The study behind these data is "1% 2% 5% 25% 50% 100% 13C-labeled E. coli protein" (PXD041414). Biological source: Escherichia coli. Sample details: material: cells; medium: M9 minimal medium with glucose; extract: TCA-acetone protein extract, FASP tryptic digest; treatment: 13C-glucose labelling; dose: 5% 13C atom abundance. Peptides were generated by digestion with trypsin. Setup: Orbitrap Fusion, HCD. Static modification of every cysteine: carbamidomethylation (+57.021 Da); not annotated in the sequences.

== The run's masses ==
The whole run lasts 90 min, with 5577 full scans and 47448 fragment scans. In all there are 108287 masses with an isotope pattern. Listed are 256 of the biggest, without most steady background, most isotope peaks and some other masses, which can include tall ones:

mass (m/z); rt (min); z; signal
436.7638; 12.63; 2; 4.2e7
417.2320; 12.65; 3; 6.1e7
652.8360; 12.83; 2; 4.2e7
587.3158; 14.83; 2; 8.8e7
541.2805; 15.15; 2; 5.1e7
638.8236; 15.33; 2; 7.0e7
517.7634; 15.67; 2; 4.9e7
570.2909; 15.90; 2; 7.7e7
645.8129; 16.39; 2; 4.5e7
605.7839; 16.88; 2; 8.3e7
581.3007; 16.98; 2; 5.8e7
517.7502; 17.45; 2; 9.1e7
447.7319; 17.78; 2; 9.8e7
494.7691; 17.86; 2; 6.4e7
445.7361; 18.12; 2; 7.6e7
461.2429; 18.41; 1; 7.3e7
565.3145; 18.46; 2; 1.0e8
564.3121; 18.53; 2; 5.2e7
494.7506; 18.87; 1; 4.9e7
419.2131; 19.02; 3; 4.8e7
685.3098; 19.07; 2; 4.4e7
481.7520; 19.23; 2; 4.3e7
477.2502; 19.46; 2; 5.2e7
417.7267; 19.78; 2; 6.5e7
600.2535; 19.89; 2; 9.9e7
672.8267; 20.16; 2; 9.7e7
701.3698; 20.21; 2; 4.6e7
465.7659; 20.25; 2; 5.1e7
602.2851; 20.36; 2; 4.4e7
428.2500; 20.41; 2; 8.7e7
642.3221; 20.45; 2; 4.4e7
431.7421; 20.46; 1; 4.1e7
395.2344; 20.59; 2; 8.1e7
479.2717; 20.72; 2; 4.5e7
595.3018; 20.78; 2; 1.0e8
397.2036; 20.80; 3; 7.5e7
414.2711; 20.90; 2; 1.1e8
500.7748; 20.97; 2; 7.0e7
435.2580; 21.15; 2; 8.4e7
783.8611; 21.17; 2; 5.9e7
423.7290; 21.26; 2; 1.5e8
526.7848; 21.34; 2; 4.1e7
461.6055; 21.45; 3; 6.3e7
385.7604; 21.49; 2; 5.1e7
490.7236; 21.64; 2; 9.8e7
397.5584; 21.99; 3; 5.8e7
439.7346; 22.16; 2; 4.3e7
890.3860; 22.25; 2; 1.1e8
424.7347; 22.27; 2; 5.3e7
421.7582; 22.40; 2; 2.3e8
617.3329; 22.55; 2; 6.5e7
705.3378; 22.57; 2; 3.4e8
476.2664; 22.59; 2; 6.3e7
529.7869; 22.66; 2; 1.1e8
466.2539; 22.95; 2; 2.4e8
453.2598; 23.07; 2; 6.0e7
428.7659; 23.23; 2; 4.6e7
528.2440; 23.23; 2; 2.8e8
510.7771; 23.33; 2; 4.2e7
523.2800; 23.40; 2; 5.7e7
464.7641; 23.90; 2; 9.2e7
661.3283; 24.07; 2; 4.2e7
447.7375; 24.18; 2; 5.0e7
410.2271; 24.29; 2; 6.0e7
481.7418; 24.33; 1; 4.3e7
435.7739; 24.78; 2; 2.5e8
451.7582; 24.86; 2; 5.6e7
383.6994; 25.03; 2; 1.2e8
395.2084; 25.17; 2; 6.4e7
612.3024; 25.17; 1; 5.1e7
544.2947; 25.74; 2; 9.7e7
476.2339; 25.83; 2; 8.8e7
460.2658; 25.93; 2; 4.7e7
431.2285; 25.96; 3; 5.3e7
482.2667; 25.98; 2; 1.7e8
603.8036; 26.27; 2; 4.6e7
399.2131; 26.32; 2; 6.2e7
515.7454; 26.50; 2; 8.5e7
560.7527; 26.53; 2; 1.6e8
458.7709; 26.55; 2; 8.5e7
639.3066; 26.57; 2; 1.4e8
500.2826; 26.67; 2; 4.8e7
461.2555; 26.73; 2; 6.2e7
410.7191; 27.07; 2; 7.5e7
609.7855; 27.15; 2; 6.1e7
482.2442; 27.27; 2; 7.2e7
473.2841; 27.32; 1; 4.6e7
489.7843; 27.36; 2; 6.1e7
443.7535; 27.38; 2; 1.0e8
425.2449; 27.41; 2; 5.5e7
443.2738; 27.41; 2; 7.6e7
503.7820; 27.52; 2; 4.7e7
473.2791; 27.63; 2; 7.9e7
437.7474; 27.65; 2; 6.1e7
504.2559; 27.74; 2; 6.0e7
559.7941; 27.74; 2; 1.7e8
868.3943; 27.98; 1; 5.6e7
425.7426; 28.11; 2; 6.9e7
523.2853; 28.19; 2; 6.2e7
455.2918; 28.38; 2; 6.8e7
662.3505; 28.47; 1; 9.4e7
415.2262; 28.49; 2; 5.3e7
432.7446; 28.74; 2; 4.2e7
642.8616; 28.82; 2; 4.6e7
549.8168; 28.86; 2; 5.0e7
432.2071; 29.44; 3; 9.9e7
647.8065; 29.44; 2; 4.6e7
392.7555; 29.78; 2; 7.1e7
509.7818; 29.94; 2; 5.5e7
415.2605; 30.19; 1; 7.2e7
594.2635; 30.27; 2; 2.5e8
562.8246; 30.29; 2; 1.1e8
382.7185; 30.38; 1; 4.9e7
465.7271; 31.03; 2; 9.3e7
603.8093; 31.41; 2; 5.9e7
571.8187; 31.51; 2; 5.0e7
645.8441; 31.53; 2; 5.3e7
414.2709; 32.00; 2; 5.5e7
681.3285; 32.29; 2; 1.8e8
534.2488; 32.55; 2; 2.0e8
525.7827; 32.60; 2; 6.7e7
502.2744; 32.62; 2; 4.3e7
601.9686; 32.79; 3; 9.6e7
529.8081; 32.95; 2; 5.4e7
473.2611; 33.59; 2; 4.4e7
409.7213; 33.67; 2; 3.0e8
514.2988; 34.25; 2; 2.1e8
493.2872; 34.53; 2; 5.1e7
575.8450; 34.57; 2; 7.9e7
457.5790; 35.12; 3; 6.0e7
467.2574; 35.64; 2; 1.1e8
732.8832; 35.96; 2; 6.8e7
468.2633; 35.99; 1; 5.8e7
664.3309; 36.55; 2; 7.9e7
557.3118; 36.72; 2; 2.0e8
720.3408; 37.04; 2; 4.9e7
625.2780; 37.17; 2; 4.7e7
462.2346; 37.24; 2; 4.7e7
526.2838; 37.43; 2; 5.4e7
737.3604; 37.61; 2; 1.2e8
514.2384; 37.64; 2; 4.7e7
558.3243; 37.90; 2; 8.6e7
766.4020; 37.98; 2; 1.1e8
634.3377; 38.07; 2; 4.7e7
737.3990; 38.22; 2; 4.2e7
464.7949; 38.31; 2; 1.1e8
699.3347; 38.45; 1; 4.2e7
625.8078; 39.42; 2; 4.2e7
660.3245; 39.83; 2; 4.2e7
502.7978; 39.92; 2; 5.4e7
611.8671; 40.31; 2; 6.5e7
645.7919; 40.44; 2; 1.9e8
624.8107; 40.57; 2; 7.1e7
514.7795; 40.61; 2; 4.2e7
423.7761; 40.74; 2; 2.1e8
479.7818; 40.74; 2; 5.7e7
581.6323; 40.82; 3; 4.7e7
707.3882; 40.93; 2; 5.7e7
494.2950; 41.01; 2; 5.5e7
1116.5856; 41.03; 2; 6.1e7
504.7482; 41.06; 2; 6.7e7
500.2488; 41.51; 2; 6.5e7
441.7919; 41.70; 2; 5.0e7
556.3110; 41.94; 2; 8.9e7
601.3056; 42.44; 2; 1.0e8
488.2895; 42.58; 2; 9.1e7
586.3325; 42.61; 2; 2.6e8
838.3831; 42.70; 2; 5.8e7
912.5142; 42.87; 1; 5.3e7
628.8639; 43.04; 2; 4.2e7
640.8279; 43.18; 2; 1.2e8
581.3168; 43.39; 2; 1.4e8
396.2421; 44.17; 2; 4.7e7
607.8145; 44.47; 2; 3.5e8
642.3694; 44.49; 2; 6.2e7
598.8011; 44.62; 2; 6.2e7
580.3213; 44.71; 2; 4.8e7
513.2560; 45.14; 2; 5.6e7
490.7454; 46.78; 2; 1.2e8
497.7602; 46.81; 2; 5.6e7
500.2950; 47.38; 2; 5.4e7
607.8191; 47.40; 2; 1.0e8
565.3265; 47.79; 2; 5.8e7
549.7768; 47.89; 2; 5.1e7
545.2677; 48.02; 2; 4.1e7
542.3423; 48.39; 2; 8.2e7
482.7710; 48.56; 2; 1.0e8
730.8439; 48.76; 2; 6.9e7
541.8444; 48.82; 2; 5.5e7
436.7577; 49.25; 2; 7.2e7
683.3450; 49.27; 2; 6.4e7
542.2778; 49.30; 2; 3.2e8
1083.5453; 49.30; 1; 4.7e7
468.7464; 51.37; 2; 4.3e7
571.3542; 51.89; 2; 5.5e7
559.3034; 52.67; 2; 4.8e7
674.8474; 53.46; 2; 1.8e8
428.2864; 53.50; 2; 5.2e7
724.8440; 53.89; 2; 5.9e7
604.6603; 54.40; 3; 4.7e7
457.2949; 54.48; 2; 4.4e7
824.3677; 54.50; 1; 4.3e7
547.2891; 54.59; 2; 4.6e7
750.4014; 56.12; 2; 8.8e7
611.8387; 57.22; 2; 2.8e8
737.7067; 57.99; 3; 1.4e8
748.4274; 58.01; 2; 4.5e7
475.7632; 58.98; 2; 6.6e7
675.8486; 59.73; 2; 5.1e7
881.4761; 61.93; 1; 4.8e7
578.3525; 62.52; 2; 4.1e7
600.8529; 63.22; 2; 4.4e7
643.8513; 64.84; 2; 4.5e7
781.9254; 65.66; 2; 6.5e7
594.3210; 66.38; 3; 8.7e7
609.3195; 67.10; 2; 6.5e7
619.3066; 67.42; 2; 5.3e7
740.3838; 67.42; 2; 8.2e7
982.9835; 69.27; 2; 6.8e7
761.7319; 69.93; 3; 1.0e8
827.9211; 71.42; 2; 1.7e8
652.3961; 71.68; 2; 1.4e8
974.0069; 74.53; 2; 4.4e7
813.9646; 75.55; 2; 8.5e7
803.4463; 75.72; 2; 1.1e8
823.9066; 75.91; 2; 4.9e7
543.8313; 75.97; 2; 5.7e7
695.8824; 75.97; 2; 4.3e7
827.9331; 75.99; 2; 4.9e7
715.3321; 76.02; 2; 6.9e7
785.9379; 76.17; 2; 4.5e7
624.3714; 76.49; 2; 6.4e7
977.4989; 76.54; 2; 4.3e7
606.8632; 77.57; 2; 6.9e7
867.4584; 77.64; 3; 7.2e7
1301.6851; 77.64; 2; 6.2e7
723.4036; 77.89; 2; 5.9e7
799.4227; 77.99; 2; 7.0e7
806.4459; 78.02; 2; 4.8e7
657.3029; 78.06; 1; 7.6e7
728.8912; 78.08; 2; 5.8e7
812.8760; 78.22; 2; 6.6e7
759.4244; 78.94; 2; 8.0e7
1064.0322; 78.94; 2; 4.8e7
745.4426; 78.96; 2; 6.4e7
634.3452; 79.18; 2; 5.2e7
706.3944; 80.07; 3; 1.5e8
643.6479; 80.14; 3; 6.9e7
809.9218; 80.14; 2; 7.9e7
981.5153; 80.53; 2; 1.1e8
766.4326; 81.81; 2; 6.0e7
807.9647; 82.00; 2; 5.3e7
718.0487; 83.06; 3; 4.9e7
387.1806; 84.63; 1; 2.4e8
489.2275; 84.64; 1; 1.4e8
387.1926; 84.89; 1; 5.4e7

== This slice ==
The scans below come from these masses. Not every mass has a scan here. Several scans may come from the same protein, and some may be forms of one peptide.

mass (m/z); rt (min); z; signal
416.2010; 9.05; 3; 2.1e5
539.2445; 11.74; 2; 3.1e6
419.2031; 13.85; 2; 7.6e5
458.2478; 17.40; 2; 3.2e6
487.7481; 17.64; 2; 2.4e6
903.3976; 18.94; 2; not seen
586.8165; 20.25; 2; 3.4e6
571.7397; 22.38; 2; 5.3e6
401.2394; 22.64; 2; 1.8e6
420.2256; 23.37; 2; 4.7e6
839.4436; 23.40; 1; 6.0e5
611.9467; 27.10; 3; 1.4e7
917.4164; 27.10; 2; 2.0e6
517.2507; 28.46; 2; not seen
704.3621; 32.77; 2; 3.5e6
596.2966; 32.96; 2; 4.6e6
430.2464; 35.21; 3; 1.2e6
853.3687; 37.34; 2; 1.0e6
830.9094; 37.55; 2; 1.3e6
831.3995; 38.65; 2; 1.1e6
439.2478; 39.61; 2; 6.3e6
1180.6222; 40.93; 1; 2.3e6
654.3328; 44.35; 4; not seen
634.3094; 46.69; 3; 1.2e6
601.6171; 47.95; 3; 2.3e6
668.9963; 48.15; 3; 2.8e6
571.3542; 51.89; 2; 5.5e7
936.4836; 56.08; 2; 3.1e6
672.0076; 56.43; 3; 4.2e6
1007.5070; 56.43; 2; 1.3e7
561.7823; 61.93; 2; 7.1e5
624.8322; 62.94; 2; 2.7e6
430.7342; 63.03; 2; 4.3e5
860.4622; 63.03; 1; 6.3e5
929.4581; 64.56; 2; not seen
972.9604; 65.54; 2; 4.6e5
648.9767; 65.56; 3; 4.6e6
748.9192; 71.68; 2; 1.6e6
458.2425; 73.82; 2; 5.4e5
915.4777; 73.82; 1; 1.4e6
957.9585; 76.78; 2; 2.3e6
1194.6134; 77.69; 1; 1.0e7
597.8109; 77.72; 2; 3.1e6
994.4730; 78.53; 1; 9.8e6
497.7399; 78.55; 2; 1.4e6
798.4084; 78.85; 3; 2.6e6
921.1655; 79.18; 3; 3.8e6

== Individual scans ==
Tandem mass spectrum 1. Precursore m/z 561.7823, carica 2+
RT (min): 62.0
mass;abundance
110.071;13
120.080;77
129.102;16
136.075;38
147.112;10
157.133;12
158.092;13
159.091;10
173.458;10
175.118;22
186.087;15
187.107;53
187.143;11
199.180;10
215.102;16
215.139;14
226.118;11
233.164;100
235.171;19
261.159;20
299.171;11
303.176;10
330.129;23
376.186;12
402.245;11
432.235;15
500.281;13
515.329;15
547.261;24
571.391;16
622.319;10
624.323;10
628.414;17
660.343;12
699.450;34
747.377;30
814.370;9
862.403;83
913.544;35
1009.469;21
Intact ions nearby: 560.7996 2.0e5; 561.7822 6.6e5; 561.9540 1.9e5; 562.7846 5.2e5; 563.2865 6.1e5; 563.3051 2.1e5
Best candidate: LFDSIDAWR [very high]
From: Multifunctional CCA protein (cca, Q8XBL4)
Matched peaks: 120.080 [immonium F] | 158.092 [y1-NH3] | 159.091 [immonium W] | 175.118 [y1] | 233.164 [a2] | 261.159 [b2] | 376.186 [b3] | 432.235 [y3] | 547.261 [y4] | 660.343 [y5] | 747.377 [y6] | 862.403 [y7] | 1009.469 [y8]

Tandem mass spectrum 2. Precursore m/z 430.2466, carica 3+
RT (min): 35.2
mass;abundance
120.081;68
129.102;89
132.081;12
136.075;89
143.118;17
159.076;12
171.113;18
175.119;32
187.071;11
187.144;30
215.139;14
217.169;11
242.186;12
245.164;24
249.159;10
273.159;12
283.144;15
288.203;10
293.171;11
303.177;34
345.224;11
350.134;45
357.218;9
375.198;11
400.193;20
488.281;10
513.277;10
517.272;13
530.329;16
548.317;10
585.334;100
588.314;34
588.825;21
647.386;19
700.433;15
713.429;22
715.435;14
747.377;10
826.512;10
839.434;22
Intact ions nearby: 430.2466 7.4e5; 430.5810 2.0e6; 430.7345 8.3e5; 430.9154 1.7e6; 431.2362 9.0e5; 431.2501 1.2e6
Best candidate: LGEYLKPLAER [very high]
From: Glycerol dehydrogenase (gldA, P0A9S5)
Matched peaks: 136.075 [immonium Y] | 143.118 [a2] | 171.113 [b2] | 175.119 [y1] | 293.171 [y5++] | 350.134 [internal-GEY] | 357.218 [y6++] | 375.198 [y3] | 488.281 [y4] | 585.334 [y5] | 713.429 [y6] | 826.512 [y7]

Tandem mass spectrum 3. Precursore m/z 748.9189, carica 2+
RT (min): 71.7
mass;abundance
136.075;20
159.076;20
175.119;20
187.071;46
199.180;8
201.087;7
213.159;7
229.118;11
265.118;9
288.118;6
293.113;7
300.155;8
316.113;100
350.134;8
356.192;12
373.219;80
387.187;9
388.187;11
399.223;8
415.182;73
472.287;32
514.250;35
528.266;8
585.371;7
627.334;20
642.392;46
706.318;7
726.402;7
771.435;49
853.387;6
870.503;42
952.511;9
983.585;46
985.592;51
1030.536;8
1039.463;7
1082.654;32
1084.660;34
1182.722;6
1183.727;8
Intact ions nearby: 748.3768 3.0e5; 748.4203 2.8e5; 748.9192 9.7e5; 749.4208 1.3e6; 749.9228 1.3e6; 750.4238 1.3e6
Best candidate: DAEVVLVEGLVPTR [very high]
From: Phosphate acetyltransferase (pta, P0A9M8)
Matched peaks: 159.076 [a2] | 175.119 [y1] | 187.071 [b2] | 201.087 [internal-AE] | 213.159 [internal-VL] | 229.118 [internal-EV] | 288.118 [a3] | 300.155 [internal-AEV] | 316.113 [b3] | 356.192 [y3-NH3] | 373.219 [y3] | 387.187 [a4] | 399.223 [internal-AEVV] | 415.182 [b4] | 472.287 [y4] | 514.250 [b5] | 585.371 [y5] | 627.334 [b6] | 642.392 [y6] | 726.402 [b7] | 771.435 [y7] | 870.503 [y8] | 983.585 [y9] | 1082.654 [y10]

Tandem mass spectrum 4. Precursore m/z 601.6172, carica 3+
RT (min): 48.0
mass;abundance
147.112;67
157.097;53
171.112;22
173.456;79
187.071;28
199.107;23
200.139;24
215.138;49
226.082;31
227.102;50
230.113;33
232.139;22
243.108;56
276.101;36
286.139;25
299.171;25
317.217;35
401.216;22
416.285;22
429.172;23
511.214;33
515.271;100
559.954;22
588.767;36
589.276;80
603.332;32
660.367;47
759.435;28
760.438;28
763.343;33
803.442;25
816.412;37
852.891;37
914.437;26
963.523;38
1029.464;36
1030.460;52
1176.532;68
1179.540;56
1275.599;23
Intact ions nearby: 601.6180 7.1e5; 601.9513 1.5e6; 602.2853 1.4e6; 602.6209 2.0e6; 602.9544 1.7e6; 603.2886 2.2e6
Best candidate: VGENQVFDDMDHVAVK [very high]
From: 4-deoxy-L-threo-5-hexosulose-uronate ketol-isomerase (kduI, Q46938)
Matched peaks: 147.112 [y1] | 157.097 [b2] | 286.139 [b3] | 317.217 [y3] | 416.285 [y4] | 429.172 [internal-GENQ] | 511.214 [b5-NH3] | 588.767 [y10++] | 914.437 [y8] | 1029.464 [y9] | 1176.532 [y10] | 1275.599 [y11]

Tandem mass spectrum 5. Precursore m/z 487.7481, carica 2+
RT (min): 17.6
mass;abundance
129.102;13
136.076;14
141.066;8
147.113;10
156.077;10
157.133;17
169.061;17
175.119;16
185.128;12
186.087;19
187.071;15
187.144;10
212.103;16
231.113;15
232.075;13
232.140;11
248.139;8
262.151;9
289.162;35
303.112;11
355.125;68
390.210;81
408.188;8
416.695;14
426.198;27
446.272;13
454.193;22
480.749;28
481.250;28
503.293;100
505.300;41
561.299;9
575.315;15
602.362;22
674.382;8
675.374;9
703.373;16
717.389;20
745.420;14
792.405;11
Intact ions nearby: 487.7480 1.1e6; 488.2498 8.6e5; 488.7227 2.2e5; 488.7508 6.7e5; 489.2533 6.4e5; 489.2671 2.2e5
Best candidate: EGADVLTGGR [very high]
From: Aldehyde dehydrogenase B (aldB, P37685)
Matched peaks: 169.061 [b2-H2O] | 175.119 [y1] | 187.071 [b2] | 232.140 [y2] | 289.162 [y3] | 355.125 [b4-H2O] | 390.210 [y4] | 454.193 [b5-H2O] | 503.293 [y5] | 602.362 [y6] | 717.389 [y7]

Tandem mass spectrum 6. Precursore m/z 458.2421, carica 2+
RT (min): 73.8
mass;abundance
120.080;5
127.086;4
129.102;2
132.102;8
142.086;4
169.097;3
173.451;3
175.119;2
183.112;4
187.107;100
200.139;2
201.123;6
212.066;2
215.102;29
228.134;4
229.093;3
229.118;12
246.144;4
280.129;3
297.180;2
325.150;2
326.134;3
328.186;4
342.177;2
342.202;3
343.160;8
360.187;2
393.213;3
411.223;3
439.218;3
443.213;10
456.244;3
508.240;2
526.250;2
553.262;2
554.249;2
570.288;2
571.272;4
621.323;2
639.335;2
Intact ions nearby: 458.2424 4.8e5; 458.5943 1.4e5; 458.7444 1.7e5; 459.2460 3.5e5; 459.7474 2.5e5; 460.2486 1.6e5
Best candidate: DVLDLNNL [very high]
From: 4-hydroxy-tetrahydrodipicolinate reductase (dapB, P04036)
Matched peaks: 132.102 [y1] | 187.107 [a2] | 215.102 [b2] | 228.134 [y2-H2O] | 229.093 [internal-NN] | 229.118 [y2-NH3] | 246.144 [y2] | 328.186 [b3] | 342.177 [y3-H2O] | 342.202 [internal-LDL] | 343.160 [y3-NH3] | 360.187 [y3] | 443.213 [b4] | 456.244 [y4-NH3] | 570.288 [y5-H2O] | 571.272 [y5-NH3]

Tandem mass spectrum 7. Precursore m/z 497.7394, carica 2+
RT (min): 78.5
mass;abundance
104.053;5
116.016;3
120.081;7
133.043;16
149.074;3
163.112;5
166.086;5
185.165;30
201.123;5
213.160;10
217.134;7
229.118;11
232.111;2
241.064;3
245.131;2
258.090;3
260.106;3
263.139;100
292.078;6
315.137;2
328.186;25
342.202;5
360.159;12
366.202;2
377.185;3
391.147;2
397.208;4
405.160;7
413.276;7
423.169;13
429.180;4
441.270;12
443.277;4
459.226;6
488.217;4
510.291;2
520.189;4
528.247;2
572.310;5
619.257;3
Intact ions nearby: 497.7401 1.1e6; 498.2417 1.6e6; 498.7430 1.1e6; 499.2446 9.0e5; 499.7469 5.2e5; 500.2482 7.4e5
Best candidate: VIDLMCPF [very high]
From: ATP synthase subunit beta (atpD, P0ABB6)
Matched peaks: 104.053 [immonium M] | 120.081 [immonium F] | 133.043 [immonium C(cam)] | 166.086 [y1] | 185.165 [a2] | 201.123 [internal-ID-CO] | 213.160 [b2] | 229.118 [internal-ID] | 245.131 [internal-LM] | 258.090 [internal-CP] | 263.139 [y2] | 292.078 [internal-MC] | 328.186 [b3] | 342.202 [internal-IDL] | 360.159 [internal-DLM] | 405.160 [y3-H2O] | 413.276 [a4] | 423.169 [y3] | 441.270 [b4] | 520.189 [internal-DLMC] | 572.310 [b5]

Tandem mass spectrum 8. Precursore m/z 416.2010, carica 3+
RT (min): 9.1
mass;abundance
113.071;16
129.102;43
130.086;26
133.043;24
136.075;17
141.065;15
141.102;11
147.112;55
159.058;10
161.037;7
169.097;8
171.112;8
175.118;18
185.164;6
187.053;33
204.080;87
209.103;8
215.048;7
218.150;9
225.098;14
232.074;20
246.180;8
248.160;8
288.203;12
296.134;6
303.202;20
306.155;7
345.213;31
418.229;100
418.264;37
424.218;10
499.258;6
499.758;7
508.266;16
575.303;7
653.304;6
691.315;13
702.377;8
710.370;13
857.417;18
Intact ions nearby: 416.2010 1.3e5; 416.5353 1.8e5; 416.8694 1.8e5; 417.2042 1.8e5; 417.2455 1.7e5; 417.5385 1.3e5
Best candidate: CAPAHTTYPTK [very high]
From: 4-deoxy-L-threo-5-hexosulose-uronate ketol-isomerase (kduI, Q46938)
Matched peaks: 129.102 [y1-H2O] | 130.086 [y1-NH3] | 133.043 [a1] | 136.075 [immonium Y] | 141.102 [internal-AP-CO] | 147.112 [y1] | 169.097 [internal-AP] | 204.080 [a2] | 209.103 [internal-AH] | 232.074 [b2] | 248.160 [y2] | 306.155 [internal-PAH] | 345.213 [y3] | 424.218 [y7++] | 499.258 [y9-H2O++] | 499.758 [y9-H2O++ isotope] | 508.266 [y9++] | 710.370 [y6]

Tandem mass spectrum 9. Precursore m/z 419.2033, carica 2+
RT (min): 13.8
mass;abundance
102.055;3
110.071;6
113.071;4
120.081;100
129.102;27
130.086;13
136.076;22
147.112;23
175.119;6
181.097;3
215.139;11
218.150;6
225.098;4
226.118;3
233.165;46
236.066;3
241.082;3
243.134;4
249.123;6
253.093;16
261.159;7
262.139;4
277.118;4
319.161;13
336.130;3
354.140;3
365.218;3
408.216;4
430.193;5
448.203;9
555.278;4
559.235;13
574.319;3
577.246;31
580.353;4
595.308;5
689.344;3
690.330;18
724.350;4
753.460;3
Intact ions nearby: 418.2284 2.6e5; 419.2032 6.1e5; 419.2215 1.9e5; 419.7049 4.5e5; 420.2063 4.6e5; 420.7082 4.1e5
Best candidate: FLEEGDK [very high]
From: Translation initiation factor IF-3 (infC, P0A709)
Matched peaks: 102.055 [immonium E] | 120.081 [immonium F] | 129.102 [y1-H2O] | 130.086 [y1-NH3] | 147.112 [y1] | 215.139 [internal-LE-CO] | 233.165 [a2] | 243.134 [internal-LE] | 261.159 [b2] | 262.139 [y2] | 319.161 [y3] | 430.193 [y4-H2O] | 448.203 [y4] | 559.235 [y5-H2O] | 577.246 [y5] | 690.330 [y6]

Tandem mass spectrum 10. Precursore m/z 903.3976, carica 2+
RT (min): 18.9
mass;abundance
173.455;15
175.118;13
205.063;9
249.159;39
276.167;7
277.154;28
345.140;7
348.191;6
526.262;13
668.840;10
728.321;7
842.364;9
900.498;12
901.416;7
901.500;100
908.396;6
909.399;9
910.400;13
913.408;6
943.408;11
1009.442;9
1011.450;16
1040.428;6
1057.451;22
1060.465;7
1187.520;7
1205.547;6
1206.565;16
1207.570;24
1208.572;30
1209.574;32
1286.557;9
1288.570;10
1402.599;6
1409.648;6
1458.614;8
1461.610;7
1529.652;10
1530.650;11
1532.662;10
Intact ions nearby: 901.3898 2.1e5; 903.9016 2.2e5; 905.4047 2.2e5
Best candidate: LYAGDTQNTNSDSYTR [very high]
From: Ferrienterobactin receptor (fepA, P05825)
Matched peaks: 175.118 [y1] | 249.159 [a2] | 276.167 [y2] | 277.154 [b2] | 345.140 [internal-DTQ] | 348.191 [b3] | 526.262 [y4] | 728.321 [y6] | 842.364 [y7] | 943.408 [y8] | 1040.428 [y9-NH3] | 1057.451 [y9] | 1060.465 [b10-H2O] | 1286.557 [y11] | 1458.614 [y13] | 1529.652 [y14] | 1530.650 [b14]

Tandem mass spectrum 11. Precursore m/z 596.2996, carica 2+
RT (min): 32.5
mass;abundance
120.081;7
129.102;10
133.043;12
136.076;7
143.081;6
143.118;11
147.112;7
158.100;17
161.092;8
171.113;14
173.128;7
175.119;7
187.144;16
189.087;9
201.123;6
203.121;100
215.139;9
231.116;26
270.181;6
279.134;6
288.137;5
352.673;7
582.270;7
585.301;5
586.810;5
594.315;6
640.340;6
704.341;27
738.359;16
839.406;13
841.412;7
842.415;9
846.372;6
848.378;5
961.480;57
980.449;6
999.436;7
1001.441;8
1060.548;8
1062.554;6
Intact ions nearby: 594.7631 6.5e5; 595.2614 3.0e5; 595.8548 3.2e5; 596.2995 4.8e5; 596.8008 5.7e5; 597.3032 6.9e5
Best candidate: MVGSIEEAVEK [very high]
From: ATP synthase subunit beta (atpD, P0ABB6)
Matched peaks: 129.102 [y1-H2O] | 143.118 [internal-AV-CO] | 147.112 [y1] | 171.113 [internal-AV] | 173.128 [internal-SI-CO] | 201.123 [internal-SI] | 203.121 [a2] | 231.116 [b2] | 288.137 [b3] | 352.673 [y6++] | 704.341 [y6] | 961.480 [y9] | 1060.548 [y10]

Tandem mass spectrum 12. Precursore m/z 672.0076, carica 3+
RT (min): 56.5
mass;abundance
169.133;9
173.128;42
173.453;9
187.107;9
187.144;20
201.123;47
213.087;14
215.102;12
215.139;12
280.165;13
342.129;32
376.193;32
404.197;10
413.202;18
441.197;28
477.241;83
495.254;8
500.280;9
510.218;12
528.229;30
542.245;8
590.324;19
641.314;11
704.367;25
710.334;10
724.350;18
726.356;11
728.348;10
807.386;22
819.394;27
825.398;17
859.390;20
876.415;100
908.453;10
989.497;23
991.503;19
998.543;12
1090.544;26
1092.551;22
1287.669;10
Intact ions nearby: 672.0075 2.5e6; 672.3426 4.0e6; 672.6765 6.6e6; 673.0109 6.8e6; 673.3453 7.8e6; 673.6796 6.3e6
Best candidate: VTPDEVSPVTLGDNLTSNR [very high]
From: 4-deoxy-L-threo-5-hexosulose-uronate ketol-isomerase (kduI, Q46938)
Matched peaks: 173.128 [a2] | 187.107 [internal-VS] | 187.144 [internal-TL-CO] | 201.123 [b2] | 213.087 [internal-PD] | 215.139 [internal-TL] | 280.165 [b3-H2O] | 342.129 [internal-PDE] | 376.193 [y3] | 413.202 [b4] | 441.197 [internal-PDEV] | 477.241 [y4] | 495.254 [y9++] | 528.229 [internal-PDEVS] | 542.245 [b5] | 590.324 [y5] | 641.314 [b6] | 704.367 [y6] | 710.334 [b7-H2O] | 728.348 [b7] | 807.386 [b8-H2O] | 819.394 [y7] | 825.398 [b8] | 859.390 [y8-NH3] | 876.415 [y8] | 989.497 [y9] | 1090.544 [y10]

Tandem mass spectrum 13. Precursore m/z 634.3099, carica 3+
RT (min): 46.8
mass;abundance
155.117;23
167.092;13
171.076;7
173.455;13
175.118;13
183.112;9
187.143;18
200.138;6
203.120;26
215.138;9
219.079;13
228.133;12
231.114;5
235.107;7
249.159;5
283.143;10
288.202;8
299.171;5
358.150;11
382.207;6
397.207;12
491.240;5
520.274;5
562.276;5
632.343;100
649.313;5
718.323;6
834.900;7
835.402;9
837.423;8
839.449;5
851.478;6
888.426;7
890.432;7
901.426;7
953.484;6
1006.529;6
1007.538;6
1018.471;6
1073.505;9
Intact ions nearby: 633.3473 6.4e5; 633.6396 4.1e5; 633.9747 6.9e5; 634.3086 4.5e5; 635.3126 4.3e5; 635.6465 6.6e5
Best candidate: VMGDYTDIEIIEAHHR as its M+2 isotope [moderate]
From: 4-hydroxy-tetrahydrodipicolinate reductase (dapB, P04036), if the peptide is right
Matched peaks: 175.118 [y1] | 203.120 [a2] | 231.114 [b2] | 520.274 [y4] | 649.313 [y5] | 834.900 [y14++] | 835.402 [y14++ isotope]

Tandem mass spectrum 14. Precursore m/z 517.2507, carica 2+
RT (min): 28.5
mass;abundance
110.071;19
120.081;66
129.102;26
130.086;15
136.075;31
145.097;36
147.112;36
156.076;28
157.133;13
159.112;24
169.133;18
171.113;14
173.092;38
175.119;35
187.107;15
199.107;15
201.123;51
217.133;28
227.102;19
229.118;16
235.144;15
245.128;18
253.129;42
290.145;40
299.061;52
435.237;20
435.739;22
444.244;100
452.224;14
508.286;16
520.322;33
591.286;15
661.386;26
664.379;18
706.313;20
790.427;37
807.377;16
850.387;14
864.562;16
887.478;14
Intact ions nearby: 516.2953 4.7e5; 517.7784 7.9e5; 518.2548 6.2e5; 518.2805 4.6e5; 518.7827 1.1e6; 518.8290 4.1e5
Best candidate: EVVDWETR [high]
From: UPF0337 protein YjbJ (yjbJ, P68207)
Matched peaks: 175.119 [y1] | 201.123 [a2] | 229.118 [b2] | 591.286 [y4] | 706.313 [y5]

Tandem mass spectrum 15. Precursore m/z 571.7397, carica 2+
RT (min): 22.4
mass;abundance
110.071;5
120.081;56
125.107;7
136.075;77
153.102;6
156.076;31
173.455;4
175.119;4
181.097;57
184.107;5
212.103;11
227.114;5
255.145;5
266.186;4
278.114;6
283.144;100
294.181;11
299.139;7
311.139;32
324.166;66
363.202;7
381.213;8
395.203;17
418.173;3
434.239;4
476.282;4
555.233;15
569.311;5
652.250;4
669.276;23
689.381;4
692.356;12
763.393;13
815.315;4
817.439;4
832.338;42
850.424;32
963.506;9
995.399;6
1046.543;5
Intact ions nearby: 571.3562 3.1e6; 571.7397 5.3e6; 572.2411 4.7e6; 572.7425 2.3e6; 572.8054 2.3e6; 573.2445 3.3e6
Best candidate: FYYNCAPAH [very high]
From: 4-deoxy-L-threo-5-hexosulose-uronate ketol-isomerase (kduI, Q46938)
Matched peaks: 110.071 [immonium H] | 120.081 [immonium F] | 136.075 [immonium Y] | 156.076 [y1] | 227.114 [y2] | 278.114 [internal-YN] | 283.144 [a2] | 311.139 [b2] | 324.166 [y3] | 395.203 [y4] | 555.233 [y5] | 652.250 [y6-NH3] | 669.276 [y6] | 815.315 [y7-NH3] | 832.338 [y7] | 995.399 [y8]

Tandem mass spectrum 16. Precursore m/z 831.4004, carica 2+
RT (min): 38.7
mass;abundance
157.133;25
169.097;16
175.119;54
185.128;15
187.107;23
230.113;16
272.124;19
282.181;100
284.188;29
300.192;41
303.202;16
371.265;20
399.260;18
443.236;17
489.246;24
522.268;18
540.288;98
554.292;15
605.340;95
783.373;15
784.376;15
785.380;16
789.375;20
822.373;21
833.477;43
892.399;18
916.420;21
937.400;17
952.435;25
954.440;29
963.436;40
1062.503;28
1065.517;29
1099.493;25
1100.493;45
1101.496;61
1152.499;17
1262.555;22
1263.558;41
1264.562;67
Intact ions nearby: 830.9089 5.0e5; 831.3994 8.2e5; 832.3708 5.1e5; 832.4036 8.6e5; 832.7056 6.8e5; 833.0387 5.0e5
Best candidate: VSLVYGQ[Deamidated]MNEPPGNR [high]
From: ATP synthase subunit beta (atpD, P0ABB6)
Matched peaks: 169.097 [b2-H2O] | 175.119 [y1] | 187.107 [b2] | 282.181 [b3-H2O] | 300.192 [b3] | 371.265 [a4] | 399.260 [b4] | 443.236 [y4] | 540.288 [y5] | 783.373 [y7] | 784.376 [y7 isotope]

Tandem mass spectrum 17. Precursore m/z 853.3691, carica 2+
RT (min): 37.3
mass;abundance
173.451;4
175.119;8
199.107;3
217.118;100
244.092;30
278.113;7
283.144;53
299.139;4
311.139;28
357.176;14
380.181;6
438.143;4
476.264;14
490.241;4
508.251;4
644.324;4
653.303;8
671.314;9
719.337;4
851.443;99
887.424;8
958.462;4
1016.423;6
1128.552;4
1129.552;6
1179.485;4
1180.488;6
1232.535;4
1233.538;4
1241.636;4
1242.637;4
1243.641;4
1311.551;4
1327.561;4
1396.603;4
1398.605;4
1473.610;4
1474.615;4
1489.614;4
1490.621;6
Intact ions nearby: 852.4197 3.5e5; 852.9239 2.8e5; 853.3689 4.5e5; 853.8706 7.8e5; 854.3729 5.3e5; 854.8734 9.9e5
Compared with scan 15, the neutral mass is about 563.26 Da heavier. The peaks in common include scan 15's b2. Shifted by that mass: that scan's y1 to 719.337 (y6 here), y3 to 887.424 (y8 here), y4 to 958.462 (y9 here), y6 to 1232.535 (y11 here).
Best candidate: FYYNCAPAHTTYPT [very high]
From: 4-deoxy-L-threo-5-hexosulose-uronate ketol-isomerase (kduI, Q46938)
Matched peaks: 199.107 [y2-H2O] | 217.118 [y2] | 278.113 [internal-YN] | 283.144 [a2] | 311.139 [b2] | 380.181 [y3] | 438.143 [internal-YNC] | 508.251 [internal-PAHTT] | 671.314 [internal-PAHTTY] | 719.337 [y6] | 887.424 [y8] | 958.462 [y9] | 1232.535 [y11] | 1233.538 [y11 isotope] | 1489.614 [b12] | 1490.621 [b12 isotope]

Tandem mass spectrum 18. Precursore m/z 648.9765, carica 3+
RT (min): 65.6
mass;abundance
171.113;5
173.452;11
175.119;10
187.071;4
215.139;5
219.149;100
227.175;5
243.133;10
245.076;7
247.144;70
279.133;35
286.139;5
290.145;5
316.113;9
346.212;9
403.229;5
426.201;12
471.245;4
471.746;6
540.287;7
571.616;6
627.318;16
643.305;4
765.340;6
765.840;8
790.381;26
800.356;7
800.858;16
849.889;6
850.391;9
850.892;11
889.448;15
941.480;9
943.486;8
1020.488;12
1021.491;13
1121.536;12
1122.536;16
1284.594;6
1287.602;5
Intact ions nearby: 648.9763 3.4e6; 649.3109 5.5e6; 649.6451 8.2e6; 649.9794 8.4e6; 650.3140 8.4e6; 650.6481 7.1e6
Best candidate: VFVADEYTMVYSHIDR [very high]
From: 4-deoxy-L-threo-5-hexosulose-uronate ketol-isomerase (kduI, Q46938)
Matched peaks: 171.113 [internal-VA] | 175.119 [y1] | 187.071 [internal-AD] | 219.149 [a2] | 245.076 [internal-DE] | 247.144 [b2] | 286.139 [internal-VAD] | 290.145 [y2] | 316.113 [internal-ADE] | 346.212 [b3] | 403.229 [y3] | 540.287 [y4] | 627.318 [y5] | 643.305 [precursor-NH3+++] | 790.381 [y6] | 800.356 [y13++] | 849.889 [y14++] | 850.391 [y14++ isotope] | 850.892 [y14++ 2nd isotope] | 889.448 [y7] | 1020.488 [y8] | 1021.491 [y8 isotope] | 1121.536 [y9] | 1122.536 [y9 isotope] | 1284.594 [y10]

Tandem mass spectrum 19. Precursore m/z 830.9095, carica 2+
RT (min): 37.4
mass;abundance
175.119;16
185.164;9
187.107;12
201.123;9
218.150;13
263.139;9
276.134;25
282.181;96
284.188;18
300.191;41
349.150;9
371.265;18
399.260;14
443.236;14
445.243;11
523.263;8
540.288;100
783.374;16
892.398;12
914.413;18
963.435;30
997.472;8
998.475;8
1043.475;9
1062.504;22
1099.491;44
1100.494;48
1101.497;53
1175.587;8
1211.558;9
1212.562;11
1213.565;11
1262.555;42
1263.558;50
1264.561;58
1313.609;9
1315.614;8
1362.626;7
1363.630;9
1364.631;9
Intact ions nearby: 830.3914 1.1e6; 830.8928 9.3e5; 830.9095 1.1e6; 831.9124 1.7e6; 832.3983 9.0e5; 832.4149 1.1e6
Relative to scan 16, this peptide measures about 0.98 Da lighter. The peaks in common include scan 16's b2, b3, b4, y1, y4, y5 and y7.
Best candidate: VSLVYGQMNEPPGNR [very high]
From: ATP synthase subunit beta (atpD, P0ABB6)
Matched peaks: 175.119 [y1] | 187.107 [b2] | 201.123 [internal-SL] | 263.139 [internal-VY] | 282.181 [b3-H2O] | 300.191 [b3] | 349.150 [internal-YGQ] | 371.265 [a4] | 399.260 [b4] | 443.236 [y4] | 523.263 [y5-NH3] | 540.288 [y5] | 783.374 [y7] | 914.413 [y8] | 1099.491 [y10] | 1100.494 [y10 isotope] | 1101.497 [y10 2nd isotope] | 1262.555 [y11] | 1263.558 [y11 isotope] | 1264.561 [y11 2nd isotope]

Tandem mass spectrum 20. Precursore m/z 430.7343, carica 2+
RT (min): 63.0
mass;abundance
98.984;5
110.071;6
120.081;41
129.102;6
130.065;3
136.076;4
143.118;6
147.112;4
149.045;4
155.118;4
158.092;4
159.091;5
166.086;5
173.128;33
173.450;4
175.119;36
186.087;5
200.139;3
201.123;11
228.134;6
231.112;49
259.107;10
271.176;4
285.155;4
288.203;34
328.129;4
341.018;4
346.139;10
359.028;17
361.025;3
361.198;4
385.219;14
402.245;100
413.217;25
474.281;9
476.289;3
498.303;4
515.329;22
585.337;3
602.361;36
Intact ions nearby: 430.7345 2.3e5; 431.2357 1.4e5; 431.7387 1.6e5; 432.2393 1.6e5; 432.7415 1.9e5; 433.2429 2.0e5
Best candidate: [Gln->pyro-Glu]-QFSLNLR [very high]
From: NADP-dependent 3-hydroxy acid dehydrogenase YdfG (ydfG, P39831)
Matched peaks: 120.081 [immonium F] | 158.092 [y1-NH3] | 173.128 [internal-SL-CO] | 175.119 [y1] | 200.139 [internal-LN-CO] | 201.123 [internal-SL] | 228.134 [internal-LN] | 231.112 [a2] | 259.107 [b2] | 271.176 [y2-NH3] | 288.203 [y2] | 328.129 [b3-H2O] | 346.139 [b3] | 385.219 [y3-NH3] | 402.245 [y3] | 498.303 [y4-NH3] | 515.329 [y4] | 585.337 [y5-NH3] | 602.361 [y5]

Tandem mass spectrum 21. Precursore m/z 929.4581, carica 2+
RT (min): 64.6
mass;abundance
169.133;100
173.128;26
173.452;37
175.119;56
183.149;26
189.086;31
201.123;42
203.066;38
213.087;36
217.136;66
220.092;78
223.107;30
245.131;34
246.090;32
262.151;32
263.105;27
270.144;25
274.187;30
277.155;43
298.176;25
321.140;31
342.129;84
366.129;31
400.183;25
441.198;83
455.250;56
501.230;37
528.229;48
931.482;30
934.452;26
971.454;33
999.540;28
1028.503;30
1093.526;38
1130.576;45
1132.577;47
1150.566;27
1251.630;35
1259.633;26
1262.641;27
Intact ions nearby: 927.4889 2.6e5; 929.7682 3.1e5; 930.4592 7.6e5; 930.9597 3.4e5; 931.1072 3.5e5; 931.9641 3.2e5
Against scan 12, the neutral mass is about 156.10 Da lighter. The peaks in common include scan 12's b2. Moved by the same mass: that scan's y3 to 220.092 (y2 here), y4 to 321.140 (y3 here), y10 to 934.452 (y9 here).
Best candidate: VTPDEVSPVTLGDNLTSN [moderate]
From: 4-deoxy-L-threo-5-hexosulose-uronate ketol-isomerase (kduI, Q46938), if the peptide is right
Matched peaks: 173.128 [a2] | 201.123 [b2] | 203.066 [y2-NH3] | 220.092 [y2] | 298.176 [b3] | 321.140 [y3] | 934.452 [y9] | 1130.576 [y11]

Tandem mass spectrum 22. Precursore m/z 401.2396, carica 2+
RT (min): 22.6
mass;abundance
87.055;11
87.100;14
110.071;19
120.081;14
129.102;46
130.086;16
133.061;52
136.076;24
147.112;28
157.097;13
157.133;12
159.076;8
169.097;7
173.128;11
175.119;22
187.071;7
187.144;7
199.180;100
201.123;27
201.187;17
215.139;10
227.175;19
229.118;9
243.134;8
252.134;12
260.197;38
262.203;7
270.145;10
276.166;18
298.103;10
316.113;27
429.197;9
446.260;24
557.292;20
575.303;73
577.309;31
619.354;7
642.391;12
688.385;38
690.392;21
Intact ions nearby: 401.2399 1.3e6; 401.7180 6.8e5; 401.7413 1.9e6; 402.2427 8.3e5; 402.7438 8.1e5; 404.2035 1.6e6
Best candidate: LLEGELK [very high]
From: Aldehyde dehydrogenase B (aldB, P37685)
Matched peaks: 129.102 [y1-H2O] | 130.086 [y1-NH3] | 147.112 [y1] | 159.076 [internal-EG-CO] | 187.071 [internal-EG] | 199.180 [a2] | 215.139 [internal-LE-CO] | 227.175 [b2] | 243.134 [internal-LE] | 260.197 [y2] | 298.103 [internal-EGE-H2O] | 316.113 [internal-EGE] | 429.197 [internal-LEGE] | 446.260 [y4] | 557.292 [y5-H2O] | 575.303 [y5] | 688.385 [y6]

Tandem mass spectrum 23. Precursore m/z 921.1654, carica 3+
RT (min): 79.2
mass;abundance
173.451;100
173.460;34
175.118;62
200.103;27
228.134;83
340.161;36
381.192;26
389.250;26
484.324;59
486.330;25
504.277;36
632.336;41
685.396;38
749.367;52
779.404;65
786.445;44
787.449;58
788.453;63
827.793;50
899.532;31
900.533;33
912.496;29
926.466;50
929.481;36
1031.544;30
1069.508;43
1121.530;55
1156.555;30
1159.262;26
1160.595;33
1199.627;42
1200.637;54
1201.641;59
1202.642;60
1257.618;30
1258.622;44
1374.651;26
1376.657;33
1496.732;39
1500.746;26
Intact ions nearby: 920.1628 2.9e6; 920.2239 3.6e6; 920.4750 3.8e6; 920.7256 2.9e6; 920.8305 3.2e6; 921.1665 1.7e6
Best candidate: unidentified

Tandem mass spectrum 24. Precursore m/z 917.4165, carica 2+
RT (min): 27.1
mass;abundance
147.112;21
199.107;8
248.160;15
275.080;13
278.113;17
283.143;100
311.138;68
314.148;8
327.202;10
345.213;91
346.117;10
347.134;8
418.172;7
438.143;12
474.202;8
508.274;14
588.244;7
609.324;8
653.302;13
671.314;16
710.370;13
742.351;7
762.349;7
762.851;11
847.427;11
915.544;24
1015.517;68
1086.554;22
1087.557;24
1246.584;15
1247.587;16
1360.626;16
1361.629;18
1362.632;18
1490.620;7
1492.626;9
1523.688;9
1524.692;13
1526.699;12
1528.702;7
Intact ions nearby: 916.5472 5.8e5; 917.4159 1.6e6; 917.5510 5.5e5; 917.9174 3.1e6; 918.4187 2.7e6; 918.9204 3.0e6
Relative to scan 17, this peptide measures about 128.09 Da heavier. Recurring here: that scan's b2. Moved by the same mass: that scan's y2 to 345.213 (y3 here), y3 to 508.274 (y4 here), y6 to 847.427 (y7 here), y8 to 1015.517 (y9 here), y9 to 1086.554 (y10 here).
Best candidate: FYYNCAPAHTTYPTK [very high]
From: 4-deoxy-L-threo-5-hexosulose-uronate ketol-isomerase (kduI, Q46938)
Matched peaks: 147.112 [y1] | 199.107 [internal-PT] | 248.160 [y2] | 275.080 [internal-NC] | 278.113 [internal-YN] | 283.143 [a2] | 311.138 [b2] | 327.202 [y3-H2O] | 345.213 [y3] | 346.117 [internal-NCA] | 438.143 [internal-YNC] | 474.202 [b3] | 508.274 [y4] | 588.244 [b4] | 609.324 [y5] | 671.314 [internal-PAHTTY] | 710.370 [y6] | 762.349 [y13++] | 762.851 [y13++ isotope] | 847.427 [y7] | 1015.517 [y9] | 1086.554 [y10] | 1087.557 [y10 isotope] | 1246.584 [y11] | 1247.587 [y11 isotope] | 1360.626 [y12] | 1361.629 [y12 isotope] | 1362.632 [y12 2nd isotope] | 1523.688 [y13] | 1524.692 [y13 isotope]

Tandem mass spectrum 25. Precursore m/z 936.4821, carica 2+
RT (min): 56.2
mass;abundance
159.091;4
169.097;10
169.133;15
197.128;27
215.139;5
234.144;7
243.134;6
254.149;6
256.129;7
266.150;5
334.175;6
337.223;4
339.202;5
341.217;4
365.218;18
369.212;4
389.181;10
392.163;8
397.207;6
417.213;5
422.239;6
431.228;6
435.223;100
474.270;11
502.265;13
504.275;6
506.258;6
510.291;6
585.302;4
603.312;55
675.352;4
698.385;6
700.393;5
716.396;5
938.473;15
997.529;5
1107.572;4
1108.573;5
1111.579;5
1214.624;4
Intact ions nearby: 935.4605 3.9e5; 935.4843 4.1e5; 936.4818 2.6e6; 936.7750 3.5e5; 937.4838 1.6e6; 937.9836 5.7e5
Best candidate: APSLYQTNPNYILYSK [high]
From: Ferrienterobactin receptor (fepA, P05825)
Matched peaks: 169.097 [b2] | 234.144 [y2] | 256.129 [b3] | 341.217 [a4] | 369.212 [b4] | 397.207 [y3] | 510.291 [y4] | 997.529 [y8] | 1111.579 [y9]

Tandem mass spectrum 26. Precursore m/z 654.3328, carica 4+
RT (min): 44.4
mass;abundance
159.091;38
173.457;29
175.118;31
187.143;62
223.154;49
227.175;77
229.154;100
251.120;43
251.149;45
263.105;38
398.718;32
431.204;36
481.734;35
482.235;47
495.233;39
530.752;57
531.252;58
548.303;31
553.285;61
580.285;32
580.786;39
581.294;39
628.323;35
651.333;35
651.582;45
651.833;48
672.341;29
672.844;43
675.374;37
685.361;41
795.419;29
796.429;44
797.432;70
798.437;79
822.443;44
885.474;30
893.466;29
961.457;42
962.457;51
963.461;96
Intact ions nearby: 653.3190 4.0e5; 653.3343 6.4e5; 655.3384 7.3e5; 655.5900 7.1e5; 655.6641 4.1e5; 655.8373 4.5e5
Best candidate: HIVMHNEQAVISPSWSIHSGVGTK [high]
From: 4-deoxy-L-threo-5-hexosulose-uronate ketol-isomerase (kduI, Q46938)
Matched peaks: 159.091 [immonium W] | 223.154 [a2] | 251.149 [b2] | 431.204 [b7++] | 495.233 [b8++] | 530.752 [b9++] | 531.252 [b9++ isotope] | 548.303 [y6] | 580.285 [b10++] | 580.786 [b10++ isotope] | 628.323 [y12++] | 685.361 [y7] | 798.437 [y8] | 885.474 [y9]

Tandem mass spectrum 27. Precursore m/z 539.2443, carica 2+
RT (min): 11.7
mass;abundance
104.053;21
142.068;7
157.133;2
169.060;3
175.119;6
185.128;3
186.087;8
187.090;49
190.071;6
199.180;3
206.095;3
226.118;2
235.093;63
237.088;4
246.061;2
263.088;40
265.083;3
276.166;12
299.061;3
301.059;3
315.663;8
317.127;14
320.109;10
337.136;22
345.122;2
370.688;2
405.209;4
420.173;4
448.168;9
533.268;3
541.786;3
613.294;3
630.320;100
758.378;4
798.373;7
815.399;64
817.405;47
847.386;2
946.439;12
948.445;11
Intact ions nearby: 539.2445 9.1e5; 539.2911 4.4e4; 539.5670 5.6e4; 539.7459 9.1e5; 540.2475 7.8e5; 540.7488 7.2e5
Best candidate: MMGQPQETR [very high]
From: 4-deoxy-L-threo-5-hexosulose-uronate ketol-isomerase (kduI, Q46938)
Matched peaks: 104.053 [immonium M] | 175.119 [y1] | 186.087 [internal-GQ] | 226.118 [internal-QP] | 235.093 [a2] | 263.088 [b2] | 276.166 [y2] | 315.663 [y5++] | 317.127 [internal-MGQ] | 320.109 [b3] | 370.688 [y6-H2O++] | 405.209 [y3] | 420.173 [a4] | 448.168 [b4] | 533.268 [y4] | 613.294 [y5-NH3] | 630.320 [y5] | 758.378 [y6] | 798.373 [y7-NH3] | 815.399 [y7] | 946.439 [y8]

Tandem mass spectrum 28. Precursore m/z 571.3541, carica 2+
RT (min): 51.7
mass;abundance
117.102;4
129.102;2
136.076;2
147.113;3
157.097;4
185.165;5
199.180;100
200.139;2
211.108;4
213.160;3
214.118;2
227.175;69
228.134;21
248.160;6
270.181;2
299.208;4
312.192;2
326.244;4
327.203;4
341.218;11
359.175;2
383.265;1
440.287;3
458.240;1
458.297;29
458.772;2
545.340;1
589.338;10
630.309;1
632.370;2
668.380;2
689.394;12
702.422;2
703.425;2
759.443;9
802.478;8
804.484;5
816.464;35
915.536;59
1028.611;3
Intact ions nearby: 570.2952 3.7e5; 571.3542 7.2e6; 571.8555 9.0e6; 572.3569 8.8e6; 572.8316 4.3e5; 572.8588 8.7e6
Best candidate: IIVGGIMPITK [very high]
From: 4-deoxy-L-threo-5-hexosulose-uronate ketol-isomerase (kduI, Q46938)
Matched peaks: 129.102 [y1-H2O] | 147.113 [y1] | 157.097 [internal-VG] | 185.165 [internal-IV-CO] | 199.180 [a2] | 213.160 [internal-IV] | 214.118 [internal-VGG] | 227.175 [b2] | 228.134 [internal-GGI] | 248.160 [y2] | 270.181 [internal-IVG] | 312.192 [internal-PIT] | 326.244 [b3] | 327.203 [internal-IVGG] | 359.175 [internal-GGIM] | 383.265 [b4] | 440.287 [b5] | 458.297 [y4] | 589.338 [y5] | 702.422 [y6] | 759.443 [y7] | 816.464 [y8] | 915.536 [y9] | 1028.611 [y10]

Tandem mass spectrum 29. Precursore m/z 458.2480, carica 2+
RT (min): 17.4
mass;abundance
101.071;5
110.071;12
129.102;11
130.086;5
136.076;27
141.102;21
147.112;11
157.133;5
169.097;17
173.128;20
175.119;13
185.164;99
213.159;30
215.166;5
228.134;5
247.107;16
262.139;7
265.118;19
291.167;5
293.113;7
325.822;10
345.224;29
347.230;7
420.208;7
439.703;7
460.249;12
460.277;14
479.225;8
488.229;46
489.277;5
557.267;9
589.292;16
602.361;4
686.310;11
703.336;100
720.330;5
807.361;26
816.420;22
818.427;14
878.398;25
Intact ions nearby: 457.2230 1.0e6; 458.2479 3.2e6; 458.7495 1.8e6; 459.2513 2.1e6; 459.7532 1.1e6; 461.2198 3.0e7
Best candidate: VLNEDGLR [very high]
From: UDP-3-O-acyl-N-acetylglucosamine deacetylase (lpxC, P0A727)
Matched peaks: 175.119 [y1] | 185.164 [a2] | 213.159 [b2] | 228.134 [internal-LN] | 345.224 [y3] | 460.249 [y4] | 589.292 [y5] | 686.310 [y6-NH3] | 703.336 [y6] | 816.420 [y7]

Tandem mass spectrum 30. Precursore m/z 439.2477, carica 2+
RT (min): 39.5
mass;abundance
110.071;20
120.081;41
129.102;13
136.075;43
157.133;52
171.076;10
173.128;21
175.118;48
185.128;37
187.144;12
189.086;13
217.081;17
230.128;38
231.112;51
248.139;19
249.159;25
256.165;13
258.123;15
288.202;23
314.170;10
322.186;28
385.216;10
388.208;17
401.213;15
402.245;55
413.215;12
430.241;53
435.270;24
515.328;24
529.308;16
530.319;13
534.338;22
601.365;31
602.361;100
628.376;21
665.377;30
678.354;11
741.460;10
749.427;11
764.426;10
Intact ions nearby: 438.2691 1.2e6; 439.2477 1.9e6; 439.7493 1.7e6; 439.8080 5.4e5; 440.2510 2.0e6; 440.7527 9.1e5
Relative to scan 20, this peptide measures about 17.03 Da heavier. Recurring here: scan 20's y1, y2, y3, y4 and y5.
Best candidate: QFSLNLR [very high]
From: NADP-dependent 3-hydroxy acid dehydrogenase YdfG (ydfG, P39831)
Matched peaks: 120.081 [immonium F] | 175.118 [y1] | 248.139 [a2] | 258.123 [b2-H2O] | 288.202 [y2] | 385.216 [y3-NH3] | 402.245 [y3] | 430.241 [precursor-H2O++] | 515.328 [y4] | 602.361 [y5] | 749.427 [y6]

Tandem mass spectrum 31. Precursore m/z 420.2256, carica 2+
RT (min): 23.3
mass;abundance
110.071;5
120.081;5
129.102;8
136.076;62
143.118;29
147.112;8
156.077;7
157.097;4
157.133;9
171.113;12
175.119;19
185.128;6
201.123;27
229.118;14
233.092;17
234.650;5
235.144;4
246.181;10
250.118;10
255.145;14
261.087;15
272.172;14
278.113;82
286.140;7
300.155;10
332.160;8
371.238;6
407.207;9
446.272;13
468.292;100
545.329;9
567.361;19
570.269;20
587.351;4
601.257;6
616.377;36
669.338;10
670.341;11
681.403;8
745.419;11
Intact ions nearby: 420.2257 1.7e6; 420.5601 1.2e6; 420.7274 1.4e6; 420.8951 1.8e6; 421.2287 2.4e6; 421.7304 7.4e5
Best candidate: GLVYMTR [high]
From: NADP-dependent 3-hydroxy acid dehydrogenase YdfG (ydfG, P39831)
Matched peaks: 136.076 [immonium Y] | 143.118 [a2] | 171.113 [b2] | 175.119 [y1] | 407.207 [y3] | 570.269 [y4] | 669.338 [y5]

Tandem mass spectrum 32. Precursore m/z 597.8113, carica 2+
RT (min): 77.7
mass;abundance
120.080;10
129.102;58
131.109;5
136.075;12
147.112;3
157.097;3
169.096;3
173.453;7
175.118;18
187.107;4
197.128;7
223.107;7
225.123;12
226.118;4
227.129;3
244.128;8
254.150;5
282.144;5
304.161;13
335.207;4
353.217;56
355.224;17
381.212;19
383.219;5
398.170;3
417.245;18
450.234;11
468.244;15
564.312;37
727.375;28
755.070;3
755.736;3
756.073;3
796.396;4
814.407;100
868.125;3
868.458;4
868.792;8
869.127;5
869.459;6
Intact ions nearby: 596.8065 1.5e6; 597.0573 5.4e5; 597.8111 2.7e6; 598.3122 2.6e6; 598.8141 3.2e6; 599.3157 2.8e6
Best candidate: [Gln->pyro-Glu]-QLGVSYFLER [very high]
From: 4-deoxy-L-threo-5-hexosulose-uronate ketol-isomerase (kduI, Q46938)
Matched peaks: 120.080 [immonium F] | 129.102 [internal-GV-CO] | 136.075 [immonium Y] | 157.097 [internal-GV] | 169.096 [internal-VS-H2O] | 175.118 [y1] | 187.107 [internal-VS] | 197.128 [a2] | 225.123 [b2] | 226.118 [internal-GVS-H2O] | 244.128 [internal-GVS] | 254.150 [a3] | 282.144 [b3] | 304.161 [y2] | 353.217 [a4] | 381.212 [b4] | 398.170 [internal-SYF] | 417.245 [y3] | 450.234 [b5-H2O] | 468.244 [b5] | 564.312 [y4] | 727.375 [y5] | 796.396 [y6-H2O] | 814.407 [y6]

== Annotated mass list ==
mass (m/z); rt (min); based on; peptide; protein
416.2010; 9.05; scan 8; CAPAHTTYPTK; kduI
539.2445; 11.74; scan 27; MMGQPQETR; kduI
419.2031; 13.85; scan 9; FLEEGDK; infC
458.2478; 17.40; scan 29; VLNEDGLR; lpxC
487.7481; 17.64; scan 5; EGADVLTGGR; aldB
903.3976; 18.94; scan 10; LYAGDTQNTNSDSYTR; fepA
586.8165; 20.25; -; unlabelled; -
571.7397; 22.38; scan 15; FYYNCAPAH; kduI
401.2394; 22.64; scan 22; LLEGELK; aldB
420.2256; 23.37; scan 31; GLVYMTR; ydfG
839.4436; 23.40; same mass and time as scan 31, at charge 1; GLVYMTR; ydfG
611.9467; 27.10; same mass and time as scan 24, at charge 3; FYYNCAPAHTTYPTK; kduI
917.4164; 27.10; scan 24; FYYNCAPAHTTYPTK; kduI
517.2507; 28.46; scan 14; EVVDWETR; yjbJ
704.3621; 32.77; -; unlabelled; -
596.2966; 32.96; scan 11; MVGSIEEAVEK; atpD
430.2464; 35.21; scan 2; LGEYLKPLAER; gldA
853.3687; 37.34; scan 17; FYYNCAPAHTTYPT; kduI
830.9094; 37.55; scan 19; VSLVYGQMNEPPGNR; atpD
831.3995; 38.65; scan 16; VSLVYGQ[Deamidated]MNEPPGNR; atpD
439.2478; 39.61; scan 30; QFSLNLR; ydfG
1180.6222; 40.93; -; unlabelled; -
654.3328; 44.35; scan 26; HIVMHNEQAVISPSWSIHSGVGTK; kduI
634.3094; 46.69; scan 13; VMGDYTDIEIIEAHHR as its M+2 isotope (uncertain); dapB, if the peptide is right
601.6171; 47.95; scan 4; VGENQVFDDMDHVAVK; kduI
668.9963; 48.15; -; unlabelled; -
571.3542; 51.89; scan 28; IIVGGIMPITK; kduI
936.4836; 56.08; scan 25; APSLYQTNPNYILYSK; fepA
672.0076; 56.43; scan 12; VTPDEVSPVTLGDNLTSNR; kduI
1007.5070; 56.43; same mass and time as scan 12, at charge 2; VTPDEVSPVTLGDNLTSNR; kduI
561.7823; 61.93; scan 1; LFDSIDAWR; cca
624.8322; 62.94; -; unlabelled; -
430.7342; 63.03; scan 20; [Gln->pyro-Glu]-QFSLNLR; ydfG
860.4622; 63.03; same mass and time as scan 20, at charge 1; [Gln->pyro-Glu]-QFSLNLR; ydfG
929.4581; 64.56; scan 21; VTPDEVSPVTLGDNLTSN (uncertain); kduI, if the peptide is right
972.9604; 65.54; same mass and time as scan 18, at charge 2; VFVADEYTMVYSHIDR; kduI
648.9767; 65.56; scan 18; VFVADEYTMVYSHIDR; kduI
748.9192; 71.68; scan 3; DAEVVLVEGLVPTR; pta
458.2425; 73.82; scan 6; DVLDLNNL; dapB
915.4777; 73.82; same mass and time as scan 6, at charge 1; DVLDLNNL; dapB
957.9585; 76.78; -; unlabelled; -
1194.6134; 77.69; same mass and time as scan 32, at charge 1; [Gln->pyro-Glu]-QLGVSYFLER; kduI
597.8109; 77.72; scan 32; [Gln->pyro-Glu]-QLGVSYFLER; kduI
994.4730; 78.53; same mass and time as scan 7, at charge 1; VIDLMCPF; atpD
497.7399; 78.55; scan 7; VIDLMCPF; atpD
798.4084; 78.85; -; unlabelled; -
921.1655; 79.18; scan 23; unlabelled; -

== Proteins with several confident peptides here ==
- Scans 4, 8, 12, 15, 17, 18, 24, 26, 27, 28 and 32: 11 peptides of 4-deoxy-L-threo-5-hexosulose-uronate ketol-isomerase (kduI, Q46938). These scans cover residues 29-55, 66-75, 126-140, 142-160, 219-251 and 260-275 of its 278 residues. Scan 21 may belong here too.
- Scans 5 and 22: 2 peptides of Aldehyde dehydrogenase B (aldB, P37685). These scans cover residues 368-377 and 380-386 of its 512 residues.
- Scans 7, 11, 16 and 19: 3 peptides of ATP synthase subunit beta (atpD, P0ABB6). These scans cover residues 133-140, 203-217 and 446-456 of its 460 residues.
- Scans 10 and 25: 2 peptides of Ferrienterobactin receptor (fepA, P05825). These scans cover residues 281-296 and 490-505 of its 746 residues.
- Scans 20, 30 and 31: 2 peptides of NADP-dependent 3-hydroxy acid dehydrogenase YdfG (ydfG, P39831). These scans cover residues 109-115 and 156-162 of its 248 residues.